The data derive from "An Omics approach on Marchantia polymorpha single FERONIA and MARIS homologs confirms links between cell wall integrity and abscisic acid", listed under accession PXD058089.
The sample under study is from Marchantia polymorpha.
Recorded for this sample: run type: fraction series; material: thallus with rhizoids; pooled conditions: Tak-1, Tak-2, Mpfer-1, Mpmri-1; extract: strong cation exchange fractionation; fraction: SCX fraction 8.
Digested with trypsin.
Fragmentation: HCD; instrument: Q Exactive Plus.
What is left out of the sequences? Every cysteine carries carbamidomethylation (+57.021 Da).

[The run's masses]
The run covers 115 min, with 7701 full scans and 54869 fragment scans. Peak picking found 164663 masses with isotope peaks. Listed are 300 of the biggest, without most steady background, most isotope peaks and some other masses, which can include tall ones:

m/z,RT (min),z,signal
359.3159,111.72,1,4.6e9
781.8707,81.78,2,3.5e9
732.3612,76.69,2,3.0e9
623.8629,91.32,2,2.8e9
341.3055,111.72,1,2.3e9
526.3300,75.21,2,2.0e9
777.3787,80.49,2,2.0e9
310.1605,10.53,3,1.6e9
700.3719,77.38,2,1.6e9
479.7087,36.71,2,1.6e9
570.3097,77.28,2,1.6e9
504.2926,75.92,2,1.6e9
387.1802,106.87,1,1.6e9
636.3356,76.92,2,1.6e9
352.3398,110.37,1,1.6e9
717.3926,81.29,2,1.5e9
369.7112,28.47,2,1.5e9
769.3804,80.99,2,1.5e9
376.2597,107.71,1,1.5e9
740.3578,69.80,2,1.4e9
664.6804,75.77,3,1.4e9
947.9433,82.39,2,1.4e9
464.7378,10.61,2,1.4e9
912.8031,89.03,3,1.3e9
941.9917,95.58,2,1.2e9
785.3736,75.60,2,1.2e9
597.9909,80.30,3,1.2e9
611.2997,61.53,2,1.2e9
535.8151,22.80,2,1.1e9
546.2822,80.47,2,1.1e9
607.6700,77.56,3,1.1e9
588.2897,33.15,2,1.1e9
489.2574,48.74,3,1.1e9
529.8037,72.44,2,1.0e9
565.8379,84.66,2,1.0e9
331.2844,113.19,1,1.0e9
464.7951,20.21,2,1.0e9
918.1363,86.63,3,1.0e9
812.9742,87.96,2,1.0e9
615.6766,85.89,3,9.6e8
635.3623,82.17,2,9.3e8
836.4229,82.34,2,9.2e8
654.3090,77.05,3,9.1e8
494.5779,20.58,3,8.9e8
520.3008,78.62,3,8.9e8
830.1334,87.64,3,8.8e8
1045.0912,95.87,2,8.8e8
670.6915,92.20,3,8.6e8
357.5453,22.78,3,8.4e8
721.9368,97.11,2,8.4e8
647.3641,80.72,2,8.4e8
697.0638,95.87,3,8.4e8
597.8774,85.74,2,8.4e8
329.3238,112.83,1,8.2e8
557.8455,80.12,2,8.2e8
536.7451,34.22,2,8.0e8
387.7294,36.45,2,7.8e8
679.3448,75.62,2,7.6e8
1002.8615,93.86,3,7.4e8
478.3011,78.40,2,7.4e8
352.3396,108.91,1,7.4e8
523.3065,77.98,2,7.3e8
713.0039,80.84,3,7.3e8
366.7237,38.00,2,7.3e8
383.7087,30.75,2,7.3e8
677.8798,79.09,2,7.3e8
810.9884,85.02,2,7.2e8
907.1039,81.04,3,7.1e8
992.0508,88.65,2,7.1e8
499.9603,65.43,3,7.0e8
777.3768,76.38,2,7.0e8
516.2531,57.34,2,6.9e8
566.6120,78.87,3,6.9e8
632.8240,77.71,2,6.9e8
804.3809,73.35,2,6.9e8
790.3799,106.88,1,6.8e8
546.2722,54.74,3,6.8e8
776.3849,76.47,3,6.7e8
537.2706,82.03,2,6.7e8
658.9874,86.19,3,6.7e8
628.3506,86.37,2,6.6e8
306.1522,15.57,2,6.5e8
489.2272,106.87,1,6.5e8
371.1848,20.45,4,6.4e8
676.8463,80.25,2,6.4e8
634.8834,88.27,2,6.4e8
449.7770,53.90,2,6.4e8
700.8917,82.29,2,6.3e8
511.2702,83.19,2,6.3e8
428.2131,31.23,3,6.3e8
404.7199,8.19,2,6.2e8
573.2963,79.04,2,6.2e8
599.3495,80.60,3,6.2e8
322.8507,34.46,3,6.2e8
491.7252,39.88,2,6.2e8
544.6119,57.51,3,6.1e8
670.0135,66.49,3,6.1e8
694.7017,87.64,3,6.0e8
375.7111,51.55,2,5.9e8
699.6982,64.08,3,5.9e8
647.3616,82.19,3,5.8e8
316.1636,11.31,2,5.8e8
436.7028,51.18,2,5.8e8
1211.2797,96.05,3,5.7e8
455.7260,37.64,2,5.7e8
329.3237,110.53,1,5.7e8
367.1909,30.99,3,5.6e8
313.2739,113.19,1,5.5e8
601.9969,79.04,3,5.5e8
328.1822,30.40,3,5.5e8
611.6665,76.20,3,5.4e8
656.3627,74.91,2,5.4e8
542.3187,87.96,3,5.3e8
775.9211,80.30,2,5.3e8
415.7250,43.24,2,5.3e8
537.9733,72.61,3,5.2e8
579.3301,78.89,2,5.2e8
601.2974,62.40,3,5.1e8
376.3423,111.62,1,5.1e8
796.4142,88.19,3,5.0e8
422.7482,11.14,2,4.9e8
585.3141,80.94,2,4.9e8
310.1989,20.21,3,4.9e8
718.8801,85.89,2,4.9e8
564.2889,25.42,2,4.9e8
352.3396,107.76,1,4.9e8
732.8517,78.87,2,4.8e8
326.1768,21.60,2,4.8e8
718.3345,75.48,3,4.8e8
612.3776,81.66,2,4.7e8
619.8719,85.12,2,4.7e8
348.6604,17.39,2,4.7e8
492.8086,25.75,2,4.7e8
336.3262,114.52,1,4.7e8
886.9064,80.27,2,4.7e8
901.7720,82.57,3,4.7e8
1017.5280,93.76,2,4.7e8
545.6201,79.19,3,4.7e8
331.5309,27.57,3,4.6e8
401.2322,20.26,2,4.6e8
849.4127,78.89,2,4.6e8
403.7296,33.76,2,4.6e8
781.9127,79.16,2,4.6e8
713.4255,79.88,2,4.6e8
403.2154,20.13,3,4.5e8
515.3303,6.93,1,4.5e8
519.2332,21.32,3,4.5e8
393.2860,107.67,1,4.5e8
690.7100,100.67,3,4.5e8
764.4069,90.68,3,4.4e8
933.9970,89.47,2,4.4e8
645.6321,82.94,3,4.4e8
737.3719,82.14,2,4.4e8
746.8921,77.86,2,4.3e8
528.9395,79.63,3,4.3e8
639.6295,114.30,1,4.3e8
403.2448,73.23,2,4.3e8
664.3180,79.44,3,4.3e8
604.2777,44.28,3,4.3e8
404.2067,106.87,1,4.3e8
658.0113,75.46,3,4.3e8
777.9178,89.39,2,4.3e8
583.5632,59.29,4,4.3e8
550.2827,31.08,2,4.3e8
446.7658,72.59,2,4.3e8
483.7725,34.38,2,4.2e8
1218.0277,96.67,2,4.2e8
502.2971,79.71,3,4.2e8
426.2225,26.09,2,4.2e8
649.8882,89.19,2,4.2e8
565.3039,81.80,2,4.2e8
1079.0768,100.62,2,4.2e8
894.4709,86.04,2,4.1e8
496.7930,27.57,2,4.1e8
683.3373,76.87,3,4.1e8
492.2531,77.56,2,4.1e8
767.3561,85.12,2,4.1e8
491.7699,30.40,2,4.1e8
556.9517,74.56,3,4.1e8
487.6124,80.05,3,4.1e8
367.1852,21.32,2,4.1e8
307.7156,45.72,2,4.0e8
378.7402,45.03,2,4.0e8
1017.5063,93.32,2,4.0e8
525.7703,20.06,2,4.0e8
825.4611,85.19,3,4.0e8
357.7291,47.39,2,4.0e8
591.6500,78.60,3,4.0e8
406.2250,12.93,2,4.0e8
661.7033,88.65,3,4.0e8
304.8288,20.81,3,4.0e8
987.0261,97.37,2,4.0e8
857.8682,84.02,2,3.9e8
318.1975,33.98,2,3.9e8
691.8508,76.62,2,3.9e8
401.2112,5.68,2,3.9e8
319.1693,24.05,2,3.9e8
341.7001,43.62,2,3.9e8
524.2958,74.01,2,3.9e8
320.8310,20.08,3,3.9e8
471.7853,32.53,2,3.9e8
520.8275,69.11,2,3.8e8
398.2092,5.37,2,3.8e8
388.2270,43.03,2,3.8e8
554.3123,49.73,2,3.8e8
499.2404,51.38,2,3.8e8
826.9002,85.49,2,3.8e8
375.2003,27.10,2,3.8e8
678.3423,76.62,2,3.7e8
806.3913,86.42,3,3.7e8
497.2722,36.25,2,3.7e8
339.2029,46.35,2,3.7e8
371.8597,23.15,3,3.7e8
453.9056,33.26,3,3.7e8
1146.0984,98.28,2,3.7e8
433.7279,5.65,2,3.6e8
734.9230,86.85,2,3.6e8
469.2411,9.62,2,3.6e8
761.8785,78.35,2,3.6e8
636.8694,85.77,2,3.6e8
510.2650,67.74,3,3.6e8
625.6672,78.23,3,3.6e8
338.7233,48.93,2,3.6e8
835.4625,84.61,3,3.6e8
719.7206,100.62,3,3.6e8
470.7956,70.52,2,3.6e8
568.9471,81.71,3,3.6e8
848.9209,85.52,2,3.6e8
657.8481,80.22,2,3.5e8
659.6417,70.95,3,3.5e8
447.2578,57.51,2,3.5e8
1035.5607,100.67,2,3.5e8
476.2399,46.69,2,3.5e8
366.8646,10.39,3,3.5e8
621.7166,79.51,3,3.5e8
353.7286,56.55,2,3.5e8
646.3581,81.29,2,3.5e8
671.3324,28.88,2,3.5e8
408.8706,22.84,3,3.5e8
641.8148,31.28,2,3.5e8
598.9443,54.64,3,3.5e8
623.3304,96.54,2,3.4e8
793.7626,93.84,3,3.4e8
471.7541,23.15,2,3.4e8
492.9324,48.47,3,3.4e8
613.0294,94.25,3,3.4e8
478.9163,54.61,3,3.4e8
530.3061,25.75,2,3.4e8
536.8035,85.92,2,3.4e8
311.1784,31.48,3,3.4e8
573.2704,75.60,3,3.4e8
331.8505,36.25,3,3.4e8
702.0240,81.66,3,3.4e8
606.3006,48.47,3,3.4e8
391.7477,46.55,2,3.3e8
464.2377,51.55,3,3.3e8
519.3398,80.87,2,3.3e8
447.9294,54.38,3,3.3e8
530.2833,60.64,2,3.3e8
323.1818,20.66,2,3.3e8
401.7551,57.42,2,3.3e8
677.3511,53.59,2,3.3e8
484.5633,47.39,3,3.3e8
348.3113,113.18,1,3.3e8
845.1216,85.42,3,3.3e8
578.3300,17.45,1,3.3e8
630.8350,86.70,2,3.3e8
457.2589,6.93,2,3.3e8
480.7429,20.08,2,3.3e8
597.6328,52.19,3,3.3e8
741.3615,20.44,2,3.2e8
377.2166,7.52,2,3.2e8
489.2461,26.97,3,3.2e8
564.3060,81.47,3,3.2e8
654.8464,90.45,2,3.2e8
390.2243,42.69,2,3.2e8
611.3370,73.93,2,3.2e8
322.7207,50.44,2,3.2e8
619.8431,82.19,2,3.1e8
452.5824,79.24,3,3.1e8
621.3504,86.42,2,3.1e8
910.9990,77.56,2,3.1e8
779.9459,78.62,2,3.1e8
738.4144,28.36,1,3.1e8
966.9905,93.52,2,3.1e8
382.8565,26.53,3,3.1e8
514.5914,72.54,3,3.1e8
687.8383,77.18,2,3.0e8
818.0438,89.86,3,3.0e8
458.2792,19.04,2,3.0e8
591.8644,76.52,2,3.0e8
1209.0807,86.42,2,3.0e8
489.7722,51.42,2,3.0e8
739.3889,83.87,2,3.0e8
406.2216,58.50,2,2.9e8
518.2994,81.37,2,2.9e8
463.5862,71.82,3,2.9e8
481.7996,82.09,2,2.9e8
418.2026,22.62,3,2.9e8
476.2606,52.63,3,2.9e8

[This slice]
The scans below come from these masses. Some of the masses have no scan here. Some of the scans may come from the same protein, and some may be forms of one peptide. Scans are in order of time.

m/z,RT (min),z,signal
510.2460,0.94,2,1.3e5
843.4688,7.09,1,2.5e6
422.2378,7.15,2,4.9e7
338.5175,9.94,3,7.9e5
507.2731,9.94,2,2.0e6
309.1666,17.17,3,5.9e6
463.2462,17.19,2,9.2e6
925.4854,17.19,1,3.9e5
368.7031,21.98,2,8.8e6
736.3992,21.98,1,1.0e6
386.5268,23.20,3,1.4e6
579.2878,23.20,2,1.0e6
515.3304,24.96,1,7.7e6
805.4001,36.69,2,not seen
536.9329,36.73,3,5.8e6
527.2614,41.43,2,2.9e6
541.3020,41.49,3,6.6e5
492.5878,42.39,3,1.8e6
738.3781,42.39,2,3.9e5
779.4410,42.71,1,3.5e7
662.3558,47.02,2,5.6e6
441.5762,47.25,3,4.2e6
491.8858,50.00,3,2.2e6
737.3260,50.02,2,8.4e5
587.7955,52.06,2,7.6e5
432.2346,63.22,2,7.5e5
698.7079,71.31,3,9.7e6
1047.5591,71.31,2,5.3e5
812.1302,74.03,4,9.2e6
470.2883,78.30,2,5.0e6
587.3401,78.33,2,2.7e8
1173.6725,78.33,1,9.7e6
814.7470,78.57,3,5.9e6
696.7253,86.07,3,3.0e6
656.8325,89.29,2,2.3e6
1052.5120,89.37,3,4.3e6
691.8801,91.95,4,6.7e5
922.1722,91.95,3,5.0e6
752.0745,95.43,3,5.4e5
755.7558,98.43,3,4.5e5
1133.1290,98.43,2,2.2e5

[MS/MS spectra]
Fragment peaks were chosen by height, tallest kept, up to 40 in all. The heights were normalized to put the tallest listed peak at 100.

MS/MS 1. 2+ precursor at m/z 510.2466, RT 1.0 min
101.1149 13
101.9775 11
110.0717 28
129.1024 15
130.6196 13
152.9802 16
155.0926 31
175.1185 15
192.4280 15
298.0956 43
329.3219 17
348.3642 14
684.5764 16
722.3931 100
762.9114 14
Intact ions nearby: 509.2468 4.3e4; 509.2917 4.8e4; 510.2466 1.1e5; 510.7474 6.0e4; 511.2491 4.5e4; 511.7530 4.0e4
Candidate sequences:
#1 HCPPPQQR (fairly high, 90%)
From: Methyltransferase (Mp_6g01780, A0AAF6BMI8)
Fragment assignments: 110.0717 Imm-H, 175.1185 y1, 298.0956 b2, 722.3931 y6

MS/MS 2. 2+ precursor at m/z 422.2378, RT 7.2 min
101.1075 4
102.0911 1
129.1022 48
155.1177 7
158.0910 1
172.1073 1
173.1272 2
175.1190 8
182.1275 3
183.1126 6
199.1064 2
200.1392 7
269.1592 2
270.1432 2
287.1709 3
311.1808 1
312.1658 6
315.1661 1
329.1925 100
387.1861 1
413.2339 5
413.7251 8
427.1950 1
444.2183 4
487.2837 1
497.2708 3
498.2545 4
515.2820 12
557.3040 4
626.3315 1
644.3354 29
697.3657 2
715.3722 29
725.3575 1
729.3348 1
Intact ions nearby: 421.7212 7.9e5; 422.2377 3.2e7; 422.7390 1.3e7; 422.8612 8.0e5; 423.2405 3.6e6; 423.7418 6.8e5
Candidate sequences:
#1 KASIDPGR (high, 99%)
From: L-dopachrome isomerase (AXG93_4620s1640, A0A176VX06)
Fragment assignments: 101.1075 a1, 158.0910 y1-NH3, 175.1190 y1, 182.1275 b2-H2O, 183.1126 b2-NH3, 200.1392 b2, 269.1592 b3-H2O, 270.1432 b3-NH3, 287.1709 b3, 311.1808 y3-H2O, 312.1658 y3-NH3, 329.1925 y3, 387.1861 int ASID, 413.2339 precursor-H2O^2+, 413.7251 precursor-NH3^2+, 427.1950 y4-NH3, 444.2183 y4, 487.2837 a5, 497.2708 b5-H2O, 498.2545 b5-NH3, 515.2820 b5, 557.3040 y5, 644.3354 y6, 697.3657 y7-H2O, 715.3722 y7

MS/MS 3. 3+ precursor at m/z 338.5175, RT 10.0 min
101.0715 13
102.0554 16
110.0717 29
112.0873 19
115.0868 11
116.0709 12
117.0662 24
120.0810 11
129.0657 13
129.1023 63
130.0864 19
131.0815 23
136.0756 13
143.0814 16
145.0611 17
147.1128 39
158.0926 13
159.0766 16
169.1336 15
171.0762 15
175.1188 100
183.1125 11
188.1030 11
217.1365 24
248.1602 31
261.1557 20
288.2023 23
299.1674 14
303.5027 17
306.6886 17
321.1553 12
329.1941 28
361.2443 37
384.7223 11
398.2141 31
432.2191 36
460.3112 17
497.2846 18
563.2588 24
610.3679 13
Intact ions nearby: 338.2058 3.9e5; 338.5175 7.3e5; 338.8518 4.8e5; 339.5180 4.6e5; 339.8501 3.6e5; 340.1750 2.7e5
Candidate sequences:
#1 SGTSALVHNK (high, 99%)
From: Uncharacterized protein (AXG93_2818s1310, A0A176VYI2)
Fragment assignments: 110.0717 Imm-H, 117.0662 a2, 129.1023 y1-H2O, 130.0864 y1-NH3, 131.0815 y2^2+, 145.0611 b2, 147.1128 y1, 261.1557 y2, 384.7223 y7^2+, 398.2141 y3, 497.2846 y4, 610.3679 y5

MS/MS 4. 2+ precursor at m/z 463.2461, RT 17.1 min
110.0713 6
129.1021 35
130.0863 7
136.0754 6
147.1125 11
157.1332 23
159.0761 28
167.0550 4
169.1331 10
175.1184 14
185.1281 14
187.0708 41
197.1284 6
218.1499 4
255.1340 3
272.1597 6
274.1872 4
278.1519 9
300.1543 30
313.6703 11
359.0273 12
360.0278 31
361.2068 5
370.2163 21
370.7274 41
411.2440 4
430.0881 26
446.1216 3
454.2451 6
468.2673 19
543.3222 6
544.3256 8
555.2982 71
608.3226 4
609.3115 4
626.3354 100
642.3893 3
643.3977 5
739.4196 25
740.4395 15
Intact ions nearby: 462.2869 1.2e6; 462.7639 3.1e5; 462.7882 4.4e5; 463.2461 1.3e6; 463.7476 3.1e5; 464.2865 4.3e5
Candidate sequences:
#1 DALASGHVR (high, 99%)
From: TOG domain-containing protein (AXG93_1860s1130, A0A176VEH6)
Fragment assignments: 110.0713 Imm-H, 157.1332 int AL-CO, 159.0761 a2, 175.1184 y1, 185.1281 int AL, 187.0708 b2, 272.1597 a3, 274.1872 y2, 278.1519 y5^2+, 300.1543 b3, 313.6703 y6^2+, 361.2068 y7-H2O^2+, 370.2163 y7^2+, 411.2440 y3, 468.2673 y4, 555.2982 y5, 608.3226 y6-H2O, 609.3115 y6-NH3, 626.3354 y6, 739.4196 y7

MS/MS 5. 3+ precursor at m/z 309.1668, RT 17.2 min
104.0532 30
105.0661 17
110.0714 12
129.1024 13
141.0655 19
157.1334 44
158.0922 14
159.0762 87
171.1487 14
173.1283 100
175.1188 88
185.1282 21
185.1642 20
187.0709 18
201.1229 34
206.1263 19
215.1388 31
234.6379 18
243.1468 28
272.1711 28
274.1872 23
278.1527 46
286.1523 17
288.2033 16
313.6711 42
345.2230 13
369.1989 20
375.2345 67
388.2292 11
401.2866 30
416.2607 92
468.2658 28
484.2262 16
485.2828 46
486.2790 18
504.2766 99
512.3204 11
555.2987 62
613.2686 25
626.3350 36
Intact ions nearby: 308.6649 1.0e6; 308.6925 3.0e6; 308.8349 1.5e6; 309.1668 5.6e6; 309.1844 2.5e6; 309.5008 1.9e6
Same neutral mass as scan 4, in a different charge state and at about the same time. Shared peaks include scan 4's b2, y1, y2, y4, y5, y5^2+, y6 and y6^2+.
Candidate sequences:
#1 DALASGHVR (high, 99%)
From: TOG domain-containing protein (AXG93_1860s1130, A0A176VEH6)
Fragment assignments: 110.0714 Imm-H, 158.0922 y1-NH3, 159.0762 a2, 175.1188 y1, 187.0709 b2, 206.1263 y3^2+, 234.6379 y4^2+, 274.1872 y2, 278.1527 y5^2+, 313.6711 y6^2+, 468.2658 y4, 555.2987 y5, 626.3350 y6

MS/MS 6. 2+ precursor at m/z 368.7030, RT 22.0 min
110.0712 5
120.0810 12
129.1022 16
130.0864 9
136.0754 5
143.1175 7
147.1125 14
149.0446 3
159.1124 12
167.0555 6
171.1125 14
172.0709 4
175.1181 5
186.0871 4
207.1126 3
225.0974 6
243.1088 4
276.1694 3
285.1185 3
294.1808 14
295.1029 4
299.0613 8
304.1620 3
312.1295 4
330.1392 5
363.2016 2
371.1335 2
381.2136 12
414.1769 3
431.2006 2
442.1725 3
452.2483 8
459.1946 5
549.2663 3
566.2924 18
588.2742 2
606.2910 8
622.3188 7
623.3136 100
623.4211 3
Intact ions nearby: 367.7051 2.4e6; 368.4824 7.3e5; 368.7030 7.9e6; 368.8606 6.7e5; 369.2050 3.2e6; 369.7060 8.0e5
Candidate sequences:
#1 IGNASFK (high, 99%)
From: Aldose 1-epimerase (AXG93_1921s1100, A0A176WMQ1)
Fragment assignments: 120.0810 Imm-F, 129.1022 y1-H2O, 130.0864 y1-NH3, 143.1175 a2, 147.1125 y1, 171.1125 b2, 172.0709 int GN, 186.0871 int NA, 243.1088 int GNA, 276.1694 y2-H2O, 294.1808 y2, 330.1392 int GNAS, 363.2016 y3-H2O, 381.2136 y3, 452.2483 y4, 549.2663 y5-NH3, 566.2924 y5, 606.2910 y6-NH3, 623.3136 y6

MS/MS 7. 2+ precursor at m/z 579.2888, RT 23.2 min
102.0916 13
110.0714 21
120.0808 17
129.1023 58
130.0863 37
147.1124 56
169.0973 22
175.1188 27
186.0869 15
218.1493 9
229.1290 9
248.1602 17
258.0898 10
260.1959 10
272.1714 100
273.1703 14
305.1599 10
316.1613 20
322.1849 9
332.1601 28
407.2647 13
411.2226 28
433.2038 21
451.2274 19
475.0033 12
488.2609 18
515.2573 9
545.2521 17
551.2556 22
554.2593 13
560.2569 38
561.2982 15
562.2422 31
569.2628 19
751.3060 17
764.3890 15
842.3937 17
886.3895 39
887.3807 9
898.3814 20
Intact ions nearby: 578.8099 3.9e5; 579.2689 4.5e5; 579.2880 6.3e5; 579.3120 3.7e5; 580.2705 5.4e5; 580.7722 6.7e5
Candidate sequences:
#1 GAGAHNQDFIK (high, 99%)
From: Cytochrome P450 (MARPO_2351s0001, A0A2R6VXN6)
Fragment assignments: 110.0714 Imm-H, 120.0808 Imm-F, 129.1023 y1-H2O, 130.0863 y1-NH3, 147.1124 y1, 186.0869 b3, 260.1959 y2, 407.2647 y3, 451.2274 y7^2+, 515.2573 y9^2+, 751.3060 b8, 764.3890 y6, 898.3814 b9

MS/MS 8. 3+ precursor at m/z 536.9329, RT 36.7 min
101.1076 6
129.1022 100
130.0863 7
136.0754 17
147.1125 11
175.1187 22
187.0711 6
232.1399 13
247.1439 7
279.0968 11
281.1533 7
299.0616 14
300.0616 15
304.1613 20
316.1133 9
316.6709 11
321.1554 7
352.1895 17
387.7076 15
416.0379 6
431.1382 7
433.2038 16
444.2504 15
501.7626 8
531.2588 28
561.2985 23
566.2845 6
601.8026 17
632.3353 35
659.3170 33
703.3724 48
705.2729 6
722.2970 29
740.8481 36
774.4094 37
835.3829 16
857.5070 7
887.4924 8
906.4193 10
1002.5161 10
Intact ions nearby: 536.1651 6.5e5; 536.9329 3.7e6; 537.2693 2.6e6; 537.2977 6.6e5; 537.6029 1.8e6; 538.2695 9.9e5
Candidate sequences:
#1 KYDAEDLAAAKEER (high, 99%)
From: TOG domain-containing protein (AXG93_1860s1130, A0A176VEH6)
Fragment assignments: 101.1076 a1, 136.0754 Imm-Y, 175.1187 y1, 187.0711 int DA, 279.0968 int YD, 281.1533 y4^2+, 304.1613 y2, 316.1133 int DAE, 316.6709 y5^2+, 352.1895 y6^2+, 387.7076 y7^2+, 431.1382 int DAED, 433.2038 y3, 444.2504 y8^2+, 501.7626 y9^2+, 531.2588 precursor-NH3^3+, 561.2985 y4, 566.2845 y10^2+, 601.8026 y11^2+, 632.3353 y5, 659.3170 y12^2+, 703.3724 y6, 705.2729 b6-NH3, 722.2970 b6, 740.8481 y13^2+, 774.4094 y7, 835.3829 b7, 887.4924 y8, 906.4193 b8, 1002.5161 y9

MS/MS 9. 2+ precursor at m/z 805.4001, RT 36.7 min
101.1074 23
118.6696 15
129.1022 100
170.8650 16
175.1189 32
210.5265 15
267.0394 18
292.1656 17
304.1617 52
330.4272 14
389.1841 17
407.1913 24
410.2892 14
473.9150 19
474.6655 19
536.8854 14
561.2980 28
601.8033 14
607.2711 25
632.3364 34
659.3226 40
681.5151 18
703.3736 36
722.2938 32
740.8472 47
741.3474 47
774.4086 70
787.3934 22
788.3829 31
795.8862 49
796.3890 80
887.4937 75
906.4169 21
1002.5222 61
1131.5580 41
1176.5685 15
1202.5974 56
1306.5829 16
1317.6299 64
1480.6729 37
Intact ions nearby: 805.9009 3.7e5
Candidate sequences:
#1 KYDAEDLAAAKEER at M+1 (high, 99%)
From: TOG domain-containing protein (AXG93_1860s1130, A0A176VEH6)
Fragment assignments: 101.1074 a1, 175.1189 y1, 292.1656 b2, 304.1617 y2, 389.1841 b3-H2O, 407.1913 b3, 561.2980 y4, 601.8033 y11^2+, 607.2711 b5, 632.3364 y5, 659.3226 y12^2+, 703.3736 y6, 722.2938 b6, 740.8472 y13^2+, 741.3474 y13^2+ M+1, 774.4086 y7, 795.8862 precursor-H2O^2+, 796.3890 precursor-NH3^2+, 887.4937 y8, 906.4169 b8, 1002.5222 y9, 1131.5580 y10, 1202.5974 y11, 1317.6299 y12, 1480.6729 y13

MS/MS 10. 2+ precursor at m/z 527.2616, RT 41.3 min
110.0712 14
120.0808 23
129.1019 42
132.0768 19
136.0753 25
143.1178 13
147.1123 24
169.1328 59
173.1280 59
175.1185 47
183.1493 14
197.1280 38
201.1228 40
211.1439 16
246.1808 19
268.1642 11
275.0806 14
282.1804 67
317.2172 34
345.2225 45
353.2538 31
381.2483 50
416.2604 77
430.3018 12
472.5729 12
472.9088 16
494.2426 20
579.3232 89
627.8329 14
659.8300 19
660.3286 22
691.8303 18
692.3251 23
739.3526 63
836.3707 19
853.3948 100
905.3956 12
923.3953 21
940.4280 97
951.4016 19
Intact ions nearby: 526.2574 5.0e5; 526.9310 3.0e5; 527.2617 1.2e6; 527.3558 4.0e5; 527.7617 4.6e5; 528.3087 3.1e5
Candidate sequences:
#1 LSNCYAGLR (high, 99%)
From: TOG domain-containing protein (AXG93_1860s1130, A0A176VEH6)
Fragment assignments: 136.0753 Imm-Y, 173.1280 a2, 175.1185 y1, 201.1228 b2, 275.0806 int NC, 345.2225 y3, 416.2604 y4, 579.3232 y5, 739.3526 y6, 836.3707 y7-NH3, 853.3948 y7, 923.3953 y8-NH3, 940.4280 y8

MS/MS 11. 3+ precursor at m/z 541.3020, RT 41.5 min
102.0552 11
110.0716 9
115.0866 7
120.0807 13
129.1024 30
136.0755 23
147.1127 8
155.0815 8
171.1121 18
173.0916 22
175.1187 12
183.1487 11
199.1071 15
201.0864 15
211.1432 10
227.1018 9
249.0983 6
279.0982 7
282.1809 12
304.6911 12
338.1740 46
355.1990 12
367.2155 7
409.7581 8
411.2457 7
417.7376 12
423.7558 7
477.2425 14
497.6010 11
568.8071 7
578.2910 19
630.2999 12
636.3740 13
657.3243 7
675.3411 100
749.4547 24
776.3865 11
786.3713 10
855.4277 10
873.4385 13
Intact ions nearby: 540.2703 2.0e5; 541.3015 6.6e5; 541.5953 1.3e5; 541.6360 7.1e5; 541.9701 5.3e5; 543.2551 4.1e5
Candidate sequences:
#1 LPEKPLAPTPTTNSR (high, 99%)
From: GTP diphosphokinase (AXG93_291s1140, A0A176VHD3)
Fragment assignments: 102.0552 Imm-E, 171.1121 int PT-CO, 175.1187 y1, 183.1487 a2, 199.1071 int PT, 211.1432 b2, 227.1018 int PE, 282.1809 int PLA, 338.1740 y6^2+, 355.1990 int PEK, 423.7558 b8^2+, 477.2425 y4, 568.8071 y11-H2O^2+, 578.2910 y5, 636.3740 int PEKPLA, 657.3243 y6-H2O, 675.3411 y6, 749.4547 b7, 776.3865 y7, 855.4277 y8-H2O, 873.4385 y8

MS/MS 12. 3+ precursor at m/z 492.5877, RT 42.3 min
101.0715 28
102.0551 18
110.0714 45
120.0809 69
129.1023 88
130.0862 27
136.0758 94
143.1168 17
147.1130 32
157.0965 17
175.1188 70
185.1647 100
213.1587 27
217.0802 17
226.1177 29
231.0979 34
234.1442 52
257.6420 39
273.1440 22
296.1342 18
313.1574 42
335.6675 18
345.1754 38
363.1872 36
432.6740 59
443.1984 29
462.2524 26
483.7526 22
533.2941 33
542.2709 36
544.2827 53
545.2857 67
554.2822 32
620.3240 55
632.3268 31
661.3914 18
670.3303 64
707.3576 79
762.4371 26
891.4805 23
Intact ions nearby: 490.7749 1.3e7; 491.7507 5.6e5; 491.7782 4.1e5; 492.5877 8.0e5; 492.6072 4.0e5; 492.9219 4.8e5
Candidate sequences:
#1 ASHFVQVSSAVESK (high, 99%)
From: Senescence regulator (AXG93_2269s1060, A0A176VLC8)
Fragment assignments: 101.0715 Imm-Q, 102.0551 Imm-E, 110.0714 Imm-H, 120.0809 Imm-F, 129.1023 y1-H2O, 130.0862 y1-NH3, 147.1130 y1, 217.0802 int ES, 234.1442 y2, 296.1342 b3, 335.6675 b6^2+, 345.1754 y3-H2O, 363.1872 y3, 443.1984 b4, 462.2524 y4, 533.2941 y5, 542.2709 b5, 620.3240 y6, 670.3303 b6, 707.3576 y7

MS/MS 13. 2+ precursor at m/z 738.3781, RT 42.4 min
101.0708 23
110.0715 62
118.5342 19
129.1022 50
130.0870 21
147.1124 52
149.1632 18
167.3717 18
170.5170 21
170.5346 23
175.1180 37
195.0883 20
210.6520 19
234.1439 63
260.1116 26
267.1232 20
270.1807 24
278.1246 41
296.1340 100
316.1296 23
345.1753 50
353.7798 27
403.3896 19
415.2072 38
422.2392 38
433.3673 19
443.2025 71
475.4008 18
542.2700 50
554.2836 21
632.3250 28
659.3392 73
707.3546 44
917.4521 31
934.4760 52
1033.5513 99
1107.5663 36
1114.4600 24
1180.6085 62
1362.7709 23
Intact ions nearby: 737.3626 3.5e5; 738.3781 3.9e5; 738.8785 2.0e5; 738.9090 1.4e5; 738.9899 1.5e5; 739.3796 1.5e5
The same neutral mass as scan 12, at another charge and at about the same time. Shared peaks include scan 12's b3, b4, b5, y1, y2 and y7.
Candidate sequences:
#1 ASHFVQVSSAVESK (high, 99%)
From: Senescence regulator (AXG93_2269s1060, A0A176VLC8)
Fragment assignments: 101.0708 Imm-Q, 110.0715 Imm-H, 129.1022 y1-H2O, 130.0870 y1-NH3, 147.1124 y1, 234.1439 y2, 278.1246 b3-H2O, 296.1340 b3, 345.1753 y3-H2O, 415.2072 a4, 443.2025 b4, 542.2700 b5, 659.3392 y12^2+, 707.3546 y7, 917.4521 y9-NH3, 934.4760 y9, 1033.5513 y10, 1180.6085 y11

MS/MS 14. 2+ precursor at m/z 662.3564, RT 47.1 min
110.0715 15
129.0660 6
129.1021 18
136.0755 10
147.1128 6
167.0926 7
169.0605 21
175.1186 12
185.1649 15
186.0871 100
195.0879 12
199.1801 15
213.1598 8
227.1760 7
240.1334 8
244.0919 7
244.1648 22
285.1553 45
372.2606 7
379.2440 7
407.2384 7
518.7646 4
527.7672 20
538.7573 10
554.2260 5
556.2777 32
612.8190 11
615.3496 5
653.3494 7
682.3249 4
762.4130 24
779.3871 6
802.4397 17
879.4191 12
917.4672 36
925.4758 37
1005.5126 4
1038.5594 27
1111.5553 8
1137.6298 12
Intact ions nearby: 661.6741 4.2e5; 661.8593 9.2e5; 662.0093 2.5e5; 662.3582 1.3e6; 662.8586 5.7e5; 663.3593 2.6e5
Candidate sequences:
#1 GQVLYFNEKPK at M+1 (fairly high, 90%)
From: Glucose-1-phosphate adenylyltransferase (AXG93_3228s1120, A0A176WJR8)
Fragment assignments: 129.1021 y1-H2O, 136.0755 Imm-Y, 147.1128 y1, 169.0605 b2-NH3, 185.1649 int VL-CO, 186.0871 b2, 213.1598 int VL, 244.0919 int NE, 244.1648 y2, 285.1553 b3, 372.2606 y3, 554.2260 int YFNE, 615.3496 y5, 653.3494 precursor-NH3^2+, 762.4130 y6, 925.4758 y7, 1038.5594 y8, 1137.6298 y9

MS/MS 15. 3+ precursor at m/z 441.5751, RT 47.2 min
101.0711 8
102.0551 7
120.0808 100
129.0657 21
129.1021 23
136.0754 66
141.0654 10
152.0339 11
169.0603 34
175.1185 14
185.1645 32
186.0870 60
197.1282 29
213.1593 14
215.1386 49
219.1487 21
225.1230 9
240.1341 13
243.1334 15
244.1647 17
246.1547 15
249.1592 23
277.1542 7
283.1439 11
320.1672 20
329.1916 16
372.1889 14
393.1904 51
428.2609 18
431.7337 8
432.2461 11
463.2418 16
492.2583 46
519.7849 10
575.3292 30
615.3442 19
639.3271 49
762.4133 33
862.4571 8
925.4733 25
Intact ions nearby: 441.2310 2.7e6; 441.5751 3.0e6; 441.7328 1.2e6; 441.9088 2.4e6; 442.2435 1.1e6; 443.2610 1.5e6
Candidate sequences:
#1 GQVLYFNEKPK (high, 99%)
From: Glucose-1-phosphate adenylyltransferase (AXG93_3228s1120, A0A176WJR8)
Fragment assignments: 101.0711 Imm-Q, 102.0551 Imm-E, 120.0808 Imm-F, 129.1021 y1-H2O, 136.0754 Imm-Y, 169.0603 b2-NH3, 186.0870 b2, 244.1647 y2, 372.1889 int NEK, 463.2418 y7^2+, 519.7849 y8^2+, 615.3442 y5, 762.4133 y6, 925.4733 y7

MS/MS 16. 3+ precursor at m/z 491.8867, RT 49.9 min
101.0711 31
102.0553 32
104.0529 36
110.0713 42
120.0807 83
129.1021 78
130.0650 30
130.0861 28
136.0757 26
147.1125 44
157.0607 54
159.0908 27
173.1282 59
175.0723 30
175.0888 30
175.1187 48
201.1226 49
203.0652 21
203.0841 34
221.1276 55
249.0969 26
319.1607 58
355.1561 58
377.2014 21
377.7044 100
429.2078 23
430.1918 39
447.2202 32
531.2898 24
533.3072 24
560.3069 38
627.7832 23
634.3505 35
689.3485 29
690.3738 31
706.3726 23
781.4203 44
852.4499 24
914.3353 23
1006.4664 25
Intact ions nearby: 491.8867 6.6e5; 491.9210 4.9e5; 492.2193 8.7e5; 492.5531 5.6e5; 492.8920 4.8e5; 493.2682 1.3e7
Candidate sequences:
#1 SDQHWMELQGDK (high, 99%)
From: Methyltransferase (Mp_6g01780, A0AAF6BMI8)
Fragment assignments: 101.0711 Imm-Q, 102.0553 Imm-E, 104.0529 Imm-M, 110.0713 Imm-H, 129.1021 y1-H2O, 130.0861 y1-NH3, 147.1125 y1, 159.0908 Imm-W, 175.0723 a2, 203.0652 b2, 319.1607 y3, 429.2078 y4-H2O, 430.1918 y4-NH3, 447.2202 y4, 560.3069 y5, 627.7832 y10-NH3^2+, 689.3485 y6, 914.3353 b7, 1006.4664 y8

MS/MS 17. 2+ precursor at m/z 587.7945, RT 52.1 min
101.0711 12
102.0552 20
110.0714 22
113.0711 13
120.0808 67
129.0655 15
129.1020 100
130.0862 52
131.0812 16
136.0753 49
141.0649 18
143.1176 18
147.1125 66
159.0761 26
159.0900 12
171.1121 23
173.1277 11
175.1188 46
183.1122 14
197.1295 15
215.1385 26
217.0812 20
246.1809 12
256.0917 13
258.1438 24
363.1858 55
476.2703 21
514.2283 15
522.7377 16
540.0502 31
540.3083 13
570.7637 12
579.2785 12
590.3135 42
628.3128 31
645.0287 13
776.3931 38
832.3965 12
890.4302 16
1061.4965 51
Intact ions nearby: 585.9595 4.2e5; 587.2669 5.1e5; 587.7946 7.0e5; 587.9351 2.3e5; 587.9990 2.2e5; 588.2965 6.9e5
Candidate sequences:
#1 LGNNWNISEK (high, 99%)
From: DAGKc domain-containing protein (AXG93_2015s1280, A0A176W2Y1)
Fragment assignments: 102.0552 Imm-E, 129.1020 y1-H2O, 130.0862 y1-NH3, 143.1176 a2, 147.1125 y1, 159.0900 Imm-W, 171.1121 b2, 217.0812 int SE, 258.1438 y2-H2O, 363.1858 y3, 476.2703 y4, 522.7377 y9-NH3^2+, 579.2785 precursor-NH3^2+, 590.3135 y5, 776.3931 y6, 890.4302 y7, 1061.4965 y9

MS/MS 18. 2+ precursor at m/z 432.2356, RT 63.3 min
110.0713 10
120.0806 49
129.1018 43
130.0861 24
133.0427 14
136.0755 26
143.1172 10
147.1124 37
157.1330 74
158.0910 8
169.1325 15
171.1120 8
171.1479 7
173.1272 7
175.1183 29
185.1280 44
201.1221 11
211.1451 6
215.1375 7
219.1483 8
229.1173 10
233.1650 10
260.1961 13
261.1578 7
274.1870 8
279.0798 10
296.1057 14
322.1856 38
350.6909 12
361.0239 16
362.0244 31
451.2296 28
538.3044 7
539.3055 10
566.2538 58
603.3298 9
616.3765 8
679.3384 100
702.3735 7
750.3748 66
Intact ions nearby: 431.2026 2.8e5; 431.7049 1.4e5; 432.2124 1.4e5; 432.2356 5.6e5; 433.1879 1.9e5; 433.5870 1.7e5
Candidate sequences:
#1 LAIDEFR (high, 99%)
From: Peptide chain release factor domain-containing protein (Mp_6g00910, A0AAF6BM78)
Fragment assignments: 120.0806 Imm-F, 157.1330 a2, 158.0910 y1-NH3, 175.1183 y1, 185.1280 b2, 201.1221 int ID-CO, 229.1173 int ID, 322.1856 y2, 451.2296 y3, 566.2538 y4, 679.3384 y5, 750.3748 y6

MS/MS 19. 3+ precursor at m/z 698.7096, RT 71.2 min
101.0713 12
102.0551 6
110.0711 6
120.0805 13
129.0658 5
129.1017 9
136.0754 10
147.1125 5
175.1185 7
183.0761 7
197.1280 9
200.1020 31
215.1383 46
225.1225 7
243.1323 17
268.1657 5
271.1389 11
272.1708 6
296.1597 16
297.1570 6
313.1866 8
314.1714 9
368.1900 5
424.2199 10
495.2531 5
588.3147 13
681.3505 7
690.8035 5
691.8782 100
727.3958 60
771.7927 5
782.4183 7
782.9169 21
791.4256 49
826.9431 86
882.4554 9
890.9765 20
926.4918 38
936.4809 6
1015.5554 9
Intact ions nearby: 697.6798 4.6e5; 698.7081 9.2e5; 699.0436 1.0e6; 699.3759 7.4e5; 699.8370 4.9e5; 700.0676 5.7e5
Candidate sequences:
#1 EIAQAQAPAQAPLTEFRPR (high, 99%)
From: Glucose-1-phosphate adenylyltransferase (AXG93_3228s1120, A0A176WJR8)
Fragment assignments: 101.0713 Imm-Q, 102.0551 a1, 120.0805 Imm-F, 175.1185 y1, 200.1020 int AQ, 215.1383 a2, 225.1225 b2-H2O, 243.1323 b2, 271.1389 int AQA, 272.1708 y2, 296.1597 b3-H2O, 297.1570 int QAP, 313.1866 int IAQ, 314.1714 b3, 368.1900 int AQAP, 424.2199 b4-H2O, 495.2531 b5-H2O, 691.8782 y12^2+, 727.3958 y13^2+, 782.4183 y14-H2O^2+, 782.9169 y14-NH3^2+, 791.4256 y14^2+, 826.9431 y15^2+, 882.4554 y16-NH3^2+, 890.9765 y16^2+, 926.4918 y17^2+, 1015.5554 y8

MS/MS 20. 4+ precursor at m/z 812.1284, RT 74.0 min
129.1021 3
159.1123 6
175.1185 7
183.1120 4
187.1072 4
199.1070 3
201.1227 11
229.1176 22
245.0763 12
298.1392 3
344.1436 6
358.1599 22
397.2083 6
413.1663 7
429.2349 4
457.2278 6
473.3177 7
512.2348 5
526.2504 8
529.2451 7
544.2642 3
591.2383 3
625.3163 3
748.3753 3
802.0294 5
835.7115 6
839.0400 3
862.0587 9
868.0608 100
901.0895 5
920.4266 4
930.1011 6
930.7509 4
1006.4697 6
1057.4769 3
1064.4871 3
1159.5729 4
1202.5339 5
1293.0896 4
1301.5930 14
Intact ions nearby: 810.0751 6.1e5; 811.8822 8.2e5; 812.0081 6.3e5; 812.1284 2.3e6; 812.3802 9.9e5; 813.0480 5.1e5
Candidate sequences:
#1 IDEVSVPTGGYDHNYVLGGVDHGDCDGLKR at M+1 (fairly high, 90%)
From: Aldose 1-epimerase (AXG93_1921s1100, A0A176WMQ1)
Fragment assignments: 159.1123 int VS-CO, 175.1185 y1, 187.1072 int VS, 199.1070 int PT, 201.1227 a2, 229.1176 b2, 245.0763 int DE, 344.1436 int DEV, 358.1599 b3, 429.2349 a4, 457.2278 b4, 473.3177 y4, 526.2504 b5-H2O, 529.2451 y9^2+, 544.2642 b5, 591.2383 int PTGGYD, 625.3163 b6-H2O, 748.3753 y6, 802.0294 y22^3+, 835.7115 y23^3+, 868.0608 y24^3+, 901.0895 y25^3+, 920.4266 y8, 930.1011 y26^3+, 1006.4697 y18^2+, 1057.4769 y9, 1202.5339 y22^2+, 1293.0896 y24-NH3^2+, 1301.5930 y24^2+

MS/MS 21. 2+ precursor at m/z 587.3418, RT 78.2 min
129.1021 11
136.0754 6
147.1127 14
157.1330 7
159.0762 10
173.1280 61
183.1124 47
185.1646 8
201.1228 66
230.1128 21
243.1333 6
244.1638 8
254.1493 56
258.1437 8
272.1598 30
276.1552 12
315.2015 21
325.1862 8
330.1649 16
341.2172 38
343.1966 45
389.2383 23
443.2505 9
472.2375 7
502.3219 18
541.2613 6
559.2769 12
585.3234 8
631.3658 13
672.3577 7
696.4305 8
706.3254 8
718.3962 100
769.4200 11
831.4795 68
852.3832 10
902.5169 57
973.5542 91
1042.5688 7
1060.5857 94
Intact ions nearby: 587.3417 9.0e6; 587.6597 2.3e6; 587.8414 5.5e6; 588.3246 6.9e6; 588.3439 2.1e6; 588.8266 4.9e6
Candidate sequences:
#1 ISAAISEILEK (high, 99%)
From: L-dopachrome isomerase (AXG93_4620s1640, A0A176VX06)
Fragment assignments: 129.1021 y1-H2O, 147.1127 y1, 159.0762 int SA, 173.1280 a2, 183.1124 b2-H2O, 201.1228 b2, 230.1128 int SAA, 243.1333 int EI, 244.1638 a3, 254.1493 b3-H2O, 258.1437 y2-H2O, 272.1598 b3, 276.1552 y2, 315.2015 a4, 325.1862 b4-H2O, 330.1649 int ISE, 343.1966 b4, 389.2383 y3, 443.2505 y8-NH3^2+, 502.3219 y4, 631.3658 y5, 672.3577 b7, 718.3962 y6, 831.4795 y7, 902.5169 y8, 973.5542 y9, 1042.5688 y10-H2O, 1060.5857 y10

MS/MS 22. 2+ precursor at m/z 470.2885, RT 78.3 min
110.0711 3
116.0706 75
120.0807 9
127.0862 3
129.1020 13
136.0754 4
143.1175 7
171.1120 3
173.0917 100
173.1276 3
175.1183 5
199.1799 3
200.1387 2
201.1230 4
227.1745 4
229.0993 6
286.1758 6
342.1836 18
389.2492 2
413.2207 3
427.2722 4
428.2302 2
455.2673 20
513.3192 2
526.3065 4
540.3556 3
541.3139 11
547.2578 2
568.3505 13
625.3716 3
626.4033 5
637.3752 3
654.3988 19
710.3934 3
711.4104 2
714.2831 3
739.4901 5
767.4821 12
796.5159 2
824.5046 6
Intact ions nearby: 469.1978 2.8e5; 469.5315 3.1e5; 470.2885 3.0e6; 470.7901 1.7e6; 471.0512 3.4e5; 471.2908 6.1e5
Candidate sequences:
#1 KAPMLLLGP (high, 99%)
From: TOG domain-containing protein (AXG93_1860s1130, A0A176VEH6)
Fragment assignments: 116.0706 y1, 143.1175 int LG-CO, 171.1120 int LG, 173.0917 y2, 199.1799 int LL-CO, 200.1387 b2, 227.1745 int LL, 229.0993 int PM, 286.1758 y3, 342.1836 int PML, 413.2207 int APML, 428.2302 b4, 455.2673 int PMLL, 513.3192 a5, 541.3139 b5, 568.3505 int PMLLL, 625.3716 int PMLLLG, 626.4033 a6, 637.3752 b6-NH3, 654.3988 b6, 739.4901 a7, 767.4821 b7, 824.5046 b8

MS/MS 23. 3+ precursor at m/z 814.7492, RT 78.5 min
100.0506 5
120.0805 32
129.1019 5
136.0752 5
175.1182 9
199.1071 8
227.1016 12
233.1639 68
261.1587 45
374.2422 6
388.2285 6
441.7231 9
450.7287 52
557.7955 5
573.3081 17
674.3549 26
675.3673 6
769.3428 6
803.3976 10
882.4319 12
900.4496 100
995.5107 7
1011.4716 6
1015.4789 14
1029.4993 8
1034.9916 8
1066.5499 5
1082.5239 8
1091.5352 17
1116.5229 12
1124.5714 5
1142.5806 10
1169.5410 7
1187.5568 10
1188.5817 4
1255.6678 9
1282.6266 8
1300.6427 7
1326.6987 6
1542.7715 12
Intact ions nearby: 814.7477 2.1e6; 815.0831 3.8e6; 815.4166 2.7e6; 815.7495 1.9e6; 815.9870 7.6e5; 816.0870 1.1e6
Candidate sequences:
#1 FILSASADHSILATDPETGQAAAR (high, 99%)
From: WD repeat-containing protein 55 (AXG93_673s1250, A0A176WIB8)
Fragment assignments: 120.0805 Imm-F, 175.1182 y1, 199.1071 int PE-CO, 227.1016 int PE, 233.1639 a2, 261.1587 b2, 374.2422 b3, 388.2285 y4, 441.7231 y9-H2O^2+, 450.7287 y9^2+, 573.3081 y6, 674.3549 y7, 803.3976 y8, 882.4319 y9-H2O, 900.4496 y9, 1015.4789 y10, 1029.4993 b10, 1034.9916 y21^2+, 1082.5239 y22-H2O^2+, 1091.5352 y22^2+, 1116.5229 y11, 1124.5714 b11-H2O, 1142.5806 b11, 1169.5410 y12-H2O, 1187.5568 y12, 1255.6678 b12, 1282.6266 y13-H2O, 1300.6427 y13, 1326.6987 b13, 1542.7715 b15

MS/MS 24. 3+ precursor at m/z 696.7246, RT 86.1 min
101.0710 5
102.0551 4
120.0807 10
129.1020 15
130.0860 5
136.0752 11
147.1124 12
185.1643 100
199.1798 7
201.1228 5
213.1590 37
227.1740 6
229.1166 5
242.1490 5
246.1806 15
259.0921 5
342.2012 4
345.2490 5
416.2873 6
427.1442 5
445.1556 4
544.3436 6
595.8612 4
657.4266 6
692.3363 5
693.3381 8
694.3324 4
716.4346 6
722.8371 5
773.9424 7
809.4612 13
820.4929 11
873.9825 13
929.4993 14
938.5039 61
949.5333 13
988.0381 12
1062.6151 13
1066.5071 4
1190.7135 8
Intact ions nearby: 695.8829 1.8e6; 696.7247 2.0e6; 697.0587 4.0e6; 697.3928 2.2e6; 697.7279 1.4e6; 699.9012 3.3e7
Candidate sequences:
#1 LVEEADLQKLEYLQAVVK (high, 99%)
From: Cytochrome P450 (MARPO_2351s0001, A0A2R6VXN6)
Fragment assignments: 101.0710 Imm-Q, 102.0551 Imm-E, 129.1020 y1-H2O, 130.0860 y1-NH3, 136.0752 Imm-Y, 147.1124 y1, 185.1643 a2, 201.1228 int VE-CO, 213.1590 b2, 229.1166 int VE, 242.1490 int LQ, 246.1806 y2, 259.0921 int EE, 342.2012 b3, 345.2490 y3, 416.2873 y4, 445.1556 int EEAD, 544.3436 y5, 595.8612 y10^2+, 657.4266 y6, 716.4346 y12^2+, 773.9424 y13^2+, 809.4612 y14^2+, 820.4929 y7, 873.9825 y15^2+, 929.4993 y16-H2O^2+, 938.5039 y16^2+, 949.5333 y8, 988.0381 y17^2+, 1062.6151 y9, 1190.7135 y10

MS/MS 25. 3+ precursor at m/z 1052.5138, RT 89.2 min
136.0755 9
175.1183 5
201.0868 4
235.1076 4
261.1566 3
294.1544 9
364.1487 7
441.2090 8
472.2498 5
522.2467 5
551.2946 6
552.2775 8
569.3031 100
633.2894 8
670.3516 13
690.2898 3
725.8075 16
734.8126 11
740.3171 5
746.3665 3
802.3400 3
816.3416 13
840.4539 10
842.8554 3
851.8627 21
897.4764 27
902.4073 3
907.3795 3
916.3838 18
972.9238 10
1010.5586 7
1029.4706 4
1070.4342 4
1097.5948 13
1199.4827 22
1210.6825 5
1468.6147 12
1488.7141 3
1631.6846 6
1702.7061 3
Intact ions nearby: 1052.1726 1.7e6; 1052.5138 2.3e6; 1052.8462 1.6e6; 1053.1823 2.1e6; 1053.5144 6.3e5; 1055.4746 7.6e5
Candidate sequences:
#1 HGVPMSMGGSEEPTAYAELISIGGLTPPNNK at M+1 (high, 99%)
From: L-dopachrome isomerase (AXG93_4620s1640, A0A176VX06)
Fragment assignments: 136.0755 Imm-Y, 201.0868 int AE, 235.1076 int AY, 261.1566 y2, 294.1544 b3, 364.1487 int YAE, 472.2498 y4, 522.2467 b5, 552.2775 y5-NH3, 569.3031 y5, 633.2894 int PTAYAE, 670.3516 y6, 690.2898 b14-H2O^2+, 725.8075 b15-H2O^2+, 734.8126 b15^2+, 740.3171 b7, 816.3416 b16^2+, 840.4539 y8, 842.8554 b17-H2O^2+, 851.8627 b17^2+, 897.4764 y9, 907.3795 b18-H2O^2+, 916.3838 b18^2+, 972.9238 b19^2+, 1010.5586 y10, 1029.4706 b20^2+, 1070.4342 b11, 1097.5948 y11, 1199.4827 b12, 1210.6825 y12, 1468.6147 b15, 1631.6846 b16, 1702.7061 b17

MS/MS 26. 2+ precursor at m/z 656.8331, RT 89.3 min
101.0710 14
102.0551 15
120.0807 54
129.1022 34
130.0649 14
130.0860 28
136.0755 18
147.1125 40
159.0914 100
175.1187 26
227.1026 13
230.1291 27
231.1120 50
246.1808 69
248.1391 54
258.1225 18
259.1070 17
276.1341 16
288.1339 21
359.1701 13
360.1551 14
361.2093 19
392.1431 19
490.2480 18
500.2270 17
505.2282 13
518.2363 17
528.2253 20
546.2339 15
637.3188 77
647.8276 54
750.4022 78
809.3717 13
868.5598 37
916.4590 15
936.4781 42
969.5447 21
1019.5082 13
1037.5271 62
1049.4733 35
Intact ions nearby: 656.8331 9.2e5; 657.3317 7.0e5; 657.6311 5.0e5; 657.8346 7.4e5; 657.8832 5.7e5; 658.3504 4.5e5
Candidate sequences:
#1 QFTWLFEDVK (high, 99%)
From: Glucose-1-phosphate adenylyltransferase (AXG93_3228s1120, A0A176WJR8)
Fragment assignments: 101.0710 a1, 102.0551 Imm-E, 120.0807 Imm-F, 129.1022 y1-H2O, 130.0860 y1-NH3, 147.1125 y1, 159.0914 Imm-W, 246.1808 y2, 248.1391 a2, 258.1225 b2-H2O, 259.1070 b2-NH3, 276.1341 b2, 288.1339 int TW, 359.1701 b3-H2O, 360.1551 b3-NH3, 361.2093 y3, 392.1431 int FED, 490.2480 y4, 505.2282 int LFED, 546.2339 b4-NH3, 637.3188 y5, 647.8276 precursor-H2O^2+, 750.4022 y6, 936.4781 y7, 1037.5271 y8, 1049.4733 b8-H2O

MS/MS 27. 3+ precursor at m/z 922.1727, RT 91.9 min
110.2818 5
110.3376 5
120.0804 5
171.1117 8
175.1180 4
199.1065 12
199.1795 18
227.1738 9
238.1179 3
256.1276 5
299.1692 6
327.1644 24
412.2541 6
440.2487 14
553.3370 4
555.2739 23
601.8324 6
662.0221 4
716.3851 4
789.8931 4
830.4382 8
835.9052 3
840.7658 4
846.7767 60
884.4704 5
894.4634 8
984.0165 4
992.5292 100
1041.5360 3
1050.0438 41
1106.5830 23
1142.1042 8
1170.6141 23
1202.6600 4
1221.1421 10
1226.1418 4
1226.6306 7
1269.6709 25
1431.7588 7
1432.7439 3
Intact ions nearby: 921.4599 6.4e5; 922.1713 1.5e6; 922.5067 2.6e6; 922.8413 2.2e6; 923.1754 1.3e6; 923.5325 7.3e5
Candidate sequences:
#1 ILPTGAIDPVQGTALDFLEQRPVGTR (fairly high, 90%)
From: Aldose 1-epimerase (AXG93_1921s1100, A0A176WMQ1)
Fragment assignments: 120.0804 Imm-F, 171.1117 int PT-CO, 175.1180 y1, 199.1065 int PT, 199.1795 a2, 227.1738 b2, 238.1179 int PTG-H2O, 256.1276 int PTG, 327.1644 int PTGA, 440.2487 int PTGAI, 553.3370 b6, 555.2739 int PTGAID, 601.8324 y10^2+, 830.4382 y15^2+, 846.7767 y24^3+, 884.4704 y25^3+, 894.4634 y16^2+, 984.0165 y18-NH3^2+, 992.5292 y18^2+, 1041.5360 y19-NH3^2+, 1050.0438 y19^2+, 1106.5830 y20^2+, 1142.1042 y21^2+, 1170.6141 y22^2+, 1202.6600 y10, 1221.1421 y23^2+, 1269.6709 y24^2+

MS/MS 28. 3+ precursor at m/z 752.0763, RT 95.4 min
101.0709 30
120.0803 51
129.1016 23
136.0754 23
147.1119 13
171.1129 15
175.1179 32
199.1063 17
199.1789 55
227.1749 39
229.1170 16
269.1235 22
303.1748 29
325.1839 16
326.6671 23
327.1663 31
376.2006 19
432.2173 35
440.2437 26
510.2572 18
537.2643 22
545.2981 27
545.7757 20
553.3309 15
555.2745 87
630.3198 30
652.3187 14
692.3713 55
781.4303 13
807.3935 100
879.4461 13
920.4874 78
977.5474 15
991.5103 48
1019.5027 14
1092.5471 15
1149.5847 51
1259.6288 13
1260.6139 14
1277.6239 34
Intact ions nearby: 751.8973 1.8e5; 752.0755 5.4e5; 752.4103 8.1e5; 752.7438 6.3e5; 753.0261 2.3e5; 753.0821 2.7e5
Relative to scan 27, this peptide measures about 510.29 Da lighter. Shared peaks include that scan's b2, b6 and y1. Shifted by that mass: scan 27's y10 to 692.3713 (y5 here).
Candidate sequences:
#1 ILPTGAIDPVQGTALDFLEQR (high, 99%)
From: Aldose 1-epimerase (AXG93_1921s1100, A0A176WMQ1)
Fragment assignments: 101.0709 Imm-Q, 120.0803 Imm-F, 171.1129 int PT-CO, 175.1179 y1, 199.1063 int PT, 199.1789 a2, 227.1749 b2, 229.1170 int ID, 303.1748 y2, 325.1839 int PVQ, 327.1663 int PTGA, 432.2173 y3, 440.2437 int PTGAI, 545.2981 y4, 553.3309 b6, 555.2745 int PTGAID, 630.3198 y11-H2O^2+, 692.3713 y5, 781.4303 b8, 807.3935 y6, 920.4874 y7, 977.5474 b10, 991.5103 y8, 1092.5471 y9, 1149.5847 y10, 1259.6288 y11-H2O, 1260.6139 y11-NH3, 1277.6239 y11

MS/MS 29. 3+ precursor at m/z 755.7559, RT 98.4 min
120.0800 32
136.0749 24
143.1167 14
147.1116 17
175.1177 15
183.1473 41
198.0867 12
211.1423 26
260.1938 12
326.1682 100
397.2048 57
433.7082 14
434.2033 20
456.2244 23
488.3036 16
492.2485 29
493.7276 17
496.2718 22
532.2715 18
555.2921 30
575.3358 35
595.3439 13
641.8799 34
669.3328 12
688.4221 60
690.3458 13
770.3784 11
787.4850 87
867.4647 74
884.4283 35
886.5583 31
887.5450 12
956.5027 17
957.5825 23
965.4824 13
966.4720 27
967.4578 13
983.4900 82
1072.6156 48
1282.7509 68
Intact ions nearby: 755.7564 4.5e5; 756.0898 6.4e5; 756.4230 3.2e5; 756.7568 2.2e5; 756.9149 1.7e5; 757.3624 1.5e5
Candidate sequences:
#1 PMLNVNTNVPLDAVVISDILK (high, 98%)
From: L-dopachrome isomerase (AXG93_4620s1640, A0A176VX06)
Fragment assignments: 147.1116 y1, 183.1473 int PL-CO, 211.1423 int PL, 260.1938 y2, 326.1682 int PLD, 397.2048 int PLDA, 456.2244 b4, 488.3036 y4, 496.2718 int PLDAV, 555.2921 b5, 575.3358 y5, 595.3439 int PLDAVV, 641.8799 y12^2+, 669.3328 b6, 688.4221 y6, 770.3784 b7, 787.4850 y7, 884.4283 b8, 886.5583 y8, 957.5825 y9, 965.4824 b9-H2O, 966.4720 b9-NH3, 983.4900 b9, 1072.6156 y10, 1282.7509 y12

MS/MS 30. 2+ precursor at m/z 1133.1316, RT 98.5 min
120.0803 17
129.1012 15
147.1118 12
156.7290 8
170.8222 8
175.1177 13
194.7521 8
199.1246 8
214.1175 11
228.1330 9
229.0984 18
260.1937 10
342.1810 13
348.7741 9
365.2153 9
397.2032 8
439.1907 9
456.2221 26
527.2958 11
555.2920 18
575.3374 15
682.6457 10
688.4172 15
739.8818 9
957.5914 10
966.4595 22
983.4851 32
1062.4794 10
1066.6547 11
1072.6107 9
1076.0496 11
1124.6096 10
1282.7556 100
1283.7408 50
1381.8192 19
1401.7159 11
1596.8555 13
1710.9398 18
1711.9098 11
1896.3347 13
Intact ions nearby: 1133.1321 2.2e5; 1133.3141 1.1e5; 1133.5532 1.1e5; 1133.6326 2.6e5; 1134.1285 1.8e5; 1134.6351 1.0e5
The same neutral mass as scan 29, in a different charge state and at about the same time. Shared peaks include that scan's b9, y1, y2, y5, y6, y9, y10 and y12.
Candidate sequences:
#1 PMLNVNTNVPLDAVVISDILK (high, 99%)
From: L-dopachrome isomerase (AXG93_4620s1640, A0A176VX06)
Fragment assignments: 129.1012 y1-H2O, 147.1118 y1, 214.1175 int NV, 228.1330 int LN, 229.0984 b2, 260.1937 y2, 342.1810 b3, 397.2032 int PLDA, 439.1907 b4-NH3, 456.2221 b4, 527.2958 a5, 555.2920 b5, 575.3374 y5, 688.4172 y6, 957.5914 y9, 966.4595 b9-NH3, 983.4851 b9, 1072.6107 y10, 1124.6096 precursor-NH3^2+, 1282.7556 y12, 1381.8192 y13, 1710.9398 y16

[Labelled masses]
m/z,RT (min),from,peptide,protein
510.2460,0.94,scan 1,HCPPPQQR,Methyltransferase (A0AAF6BMI8)
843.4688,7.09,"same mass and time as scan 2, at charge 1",KASIDPGR,L-dopachrome isomerase (A0A176VX06)
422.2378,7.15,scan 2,KASIDPGR,L-dopachrome isomerase (A0A176VX06)
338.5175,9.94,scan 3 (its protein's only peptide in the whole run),SGTSALVHNK,Uncharacterized protein (A0A176VYI2) (rests on one peptide)
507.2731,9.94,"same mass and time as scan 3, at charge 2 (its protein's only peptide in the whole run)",SGTSALVHNK,Uncharacterized protein (A0A176VYI2) (rests on one peptide)
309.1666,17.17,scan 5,DALASGHVR,TOG domain-containing protein (A0A176VEH6)
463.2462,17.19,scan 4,DALASGHVR,TOG domain-containing protein (A0A176VEH6)
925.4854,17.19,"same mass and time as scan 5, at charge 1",DALASGHVR,TOG domain-containing protein (A0A176VEH6)
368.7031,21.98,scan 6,IGNASFK,Aldose 1-epimerase (A0A176WMQ1)
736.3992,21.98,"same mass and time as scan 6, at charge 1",IGNASFK,Aldose 1-epimerase (A0A176WMQ1)
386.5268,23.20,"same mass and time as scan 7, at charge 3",GAGAHNQDFIK,Cytochrome P450 (A0A2R6VXN6)
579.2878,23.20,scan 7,GAGAHNQDFIK,Cytochrome P450 (A0A2R6VXN6)
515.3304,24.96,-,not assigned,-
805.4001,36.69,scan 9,KYDAEDLAAAKEER at M+1,TOG domain-containing protein (A0A176VEH6)
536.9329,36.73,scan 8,KYDAEDLAAAKEER,TOG domain-containing protein (A0A176VEH6)
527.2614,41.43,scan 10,LSNCYAGLR,TOG domain-containing protein (A0A176VEH6)
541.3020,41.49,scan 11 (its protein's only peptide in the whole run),LPEKPLAPTPTTNSR,GTP diphosphokinase (A0A176VHD3) (rests on one peptide)
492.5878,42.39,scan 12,ASHFVQVSSAVESK,Senescence regulator (A0A176VLC8)
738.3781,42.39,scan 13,ASHFVQVSSAVESK,Senescence regulator (A0A176VLC8)
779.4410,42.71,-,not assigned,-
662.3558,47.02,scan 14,GQVLYFNEKPK at M+1,Glucose-1-phosphate adenylyltransferase (A0A176WJR8)
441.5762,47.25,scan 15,GQVLYFNEKPK,Glucose-1-phosphate adenylyltransferase (A0A176WJR8)
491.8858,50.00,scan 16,SDQHWMELQGDK,Methyltransferase (A0AAF6BMI8)
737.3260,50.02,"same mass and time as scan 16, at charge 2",SDQHWMELQGDK,Methyltransferase (A0AAF6BMI8)
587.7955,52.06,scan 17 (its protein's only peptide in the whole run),LGNNWNISEK,DAGKc domain-containing protein (A0A176W2Y1) (rests on one peptide)
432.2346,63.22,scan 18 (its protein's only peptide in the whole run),LAIDEFR,Peptide chain release factor domain-containing protein (A0AAF6BM78) (rests on one peptide)
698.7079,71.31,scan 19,EIAQAQAPAQAPLTEFRPR,Glucose-1-phosphate adenylyltransferase (A0A176WJR8)
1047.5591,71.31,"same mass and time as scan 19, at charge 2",EIAQAQAPAQAPLTEFRPR,Glucose-1-phosphate adenylyltransferase (A0A176WJR8)
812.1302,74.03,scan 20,IDEVSVPTGGYDHNYVLGGVDHGDCDGLKR at M+1,Aldose 1-epimerase (A0A176WMQ1)
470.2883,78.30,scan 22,KAPMLLLGP,TOG domain-containing protein (A0A176VEH6)
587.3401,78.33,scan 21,ISAAISEILEK,L-dopachrome isomerase (A0A176VX06)
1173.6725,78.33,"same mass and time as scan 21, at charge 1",ISAAISEILEK,L-dopachrome isomerase (A0A176VX06)
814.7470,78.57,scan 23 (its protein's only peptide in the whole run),FILSASADHSILATDPETGQAAAR,WD repeat-containing protein 55 (A0A176WIB8) (rests on one peptide)
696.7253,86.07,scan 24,LVEEADLQKLEYLQAVVK,Cytochrome P450 (A0A2R6VXN6)
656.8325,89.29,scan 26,QFTWLFEDVK,Glucose-1-phosphate adenylyltransferase (A0A176WJR8)
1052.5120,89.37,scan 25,HGVPMSMGGSEEPTAYAELISIGGLTPPNNK at M+1,L-dopachrome isomerase (A0A176VX06)
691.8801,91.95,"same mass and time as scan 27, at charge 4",ILPTGAIDPVQGTALDFLEQRPVGTR,Aldose 1-epimerase (A0A176WMQ1)
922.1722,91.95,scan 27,ILPTGAIDPVQGTALDFLEQRPVGTR,Aldose 1-epimerase (A0A176WMQ1)
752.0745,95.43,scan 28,ILPTGAIDPVQGTALDFLEQR,Aldose 1-epimerase (A0A176WMQ1)
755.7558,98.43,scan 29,PMLNVNTNVPLDAVVISDILK,L-dopachrome isomerase (A0A176VX06)
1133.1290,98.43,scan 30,PMLNVNTNVPLDAVVISDILK,L-dopachrome isomerase (A0A176VX06)

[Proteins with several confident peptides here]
- Scans 1 and 16: 2 peptides of Methyltransferase (Mp_6g01780, A0AAF6BMI8). These scans cover residues 194-201 and 240-251 of its 686 residues.
- Scans 2, 21, 25, 29 and 30: 4 peptides of L-dopachrome isomerase (AXG93_4620s1640, A0A176VX06). These scans cover residues 2-22, 57-87 and 89-107 of its 135 residues.
- Scans 4, 5, 8, 9, 10 and 22: 4 peptides of TOG domain-containing protein (AXG93_1860s1130, A0A176VEH6). These scans cover residues 182-199, 282-295 and 345-353 of its 353 residues.
- Scans 6, 20, 27 and 28: 4 peptides of Aldose 1-epimerase (AXG93_1921s1100, A0A176WMQ1). These scans cover residues 286-292 and 417-472 of its 556 residues.
- Scans 7 and 24: 2 peptides of Cytochrome P450 (MARPO_2351s0001, A0A2R6VXN6). These scans cover residues 39-49 and 178-195 of its 351 residues.
- Scans 14, 15, 19 and 26: 3 peptides of Glucose-1-phosphate adenylyltransferase (AXG93_3228s1120, A0A176WJR8). These scans cover residues 86-104, 217-226 and 284-294 of its 585 residues.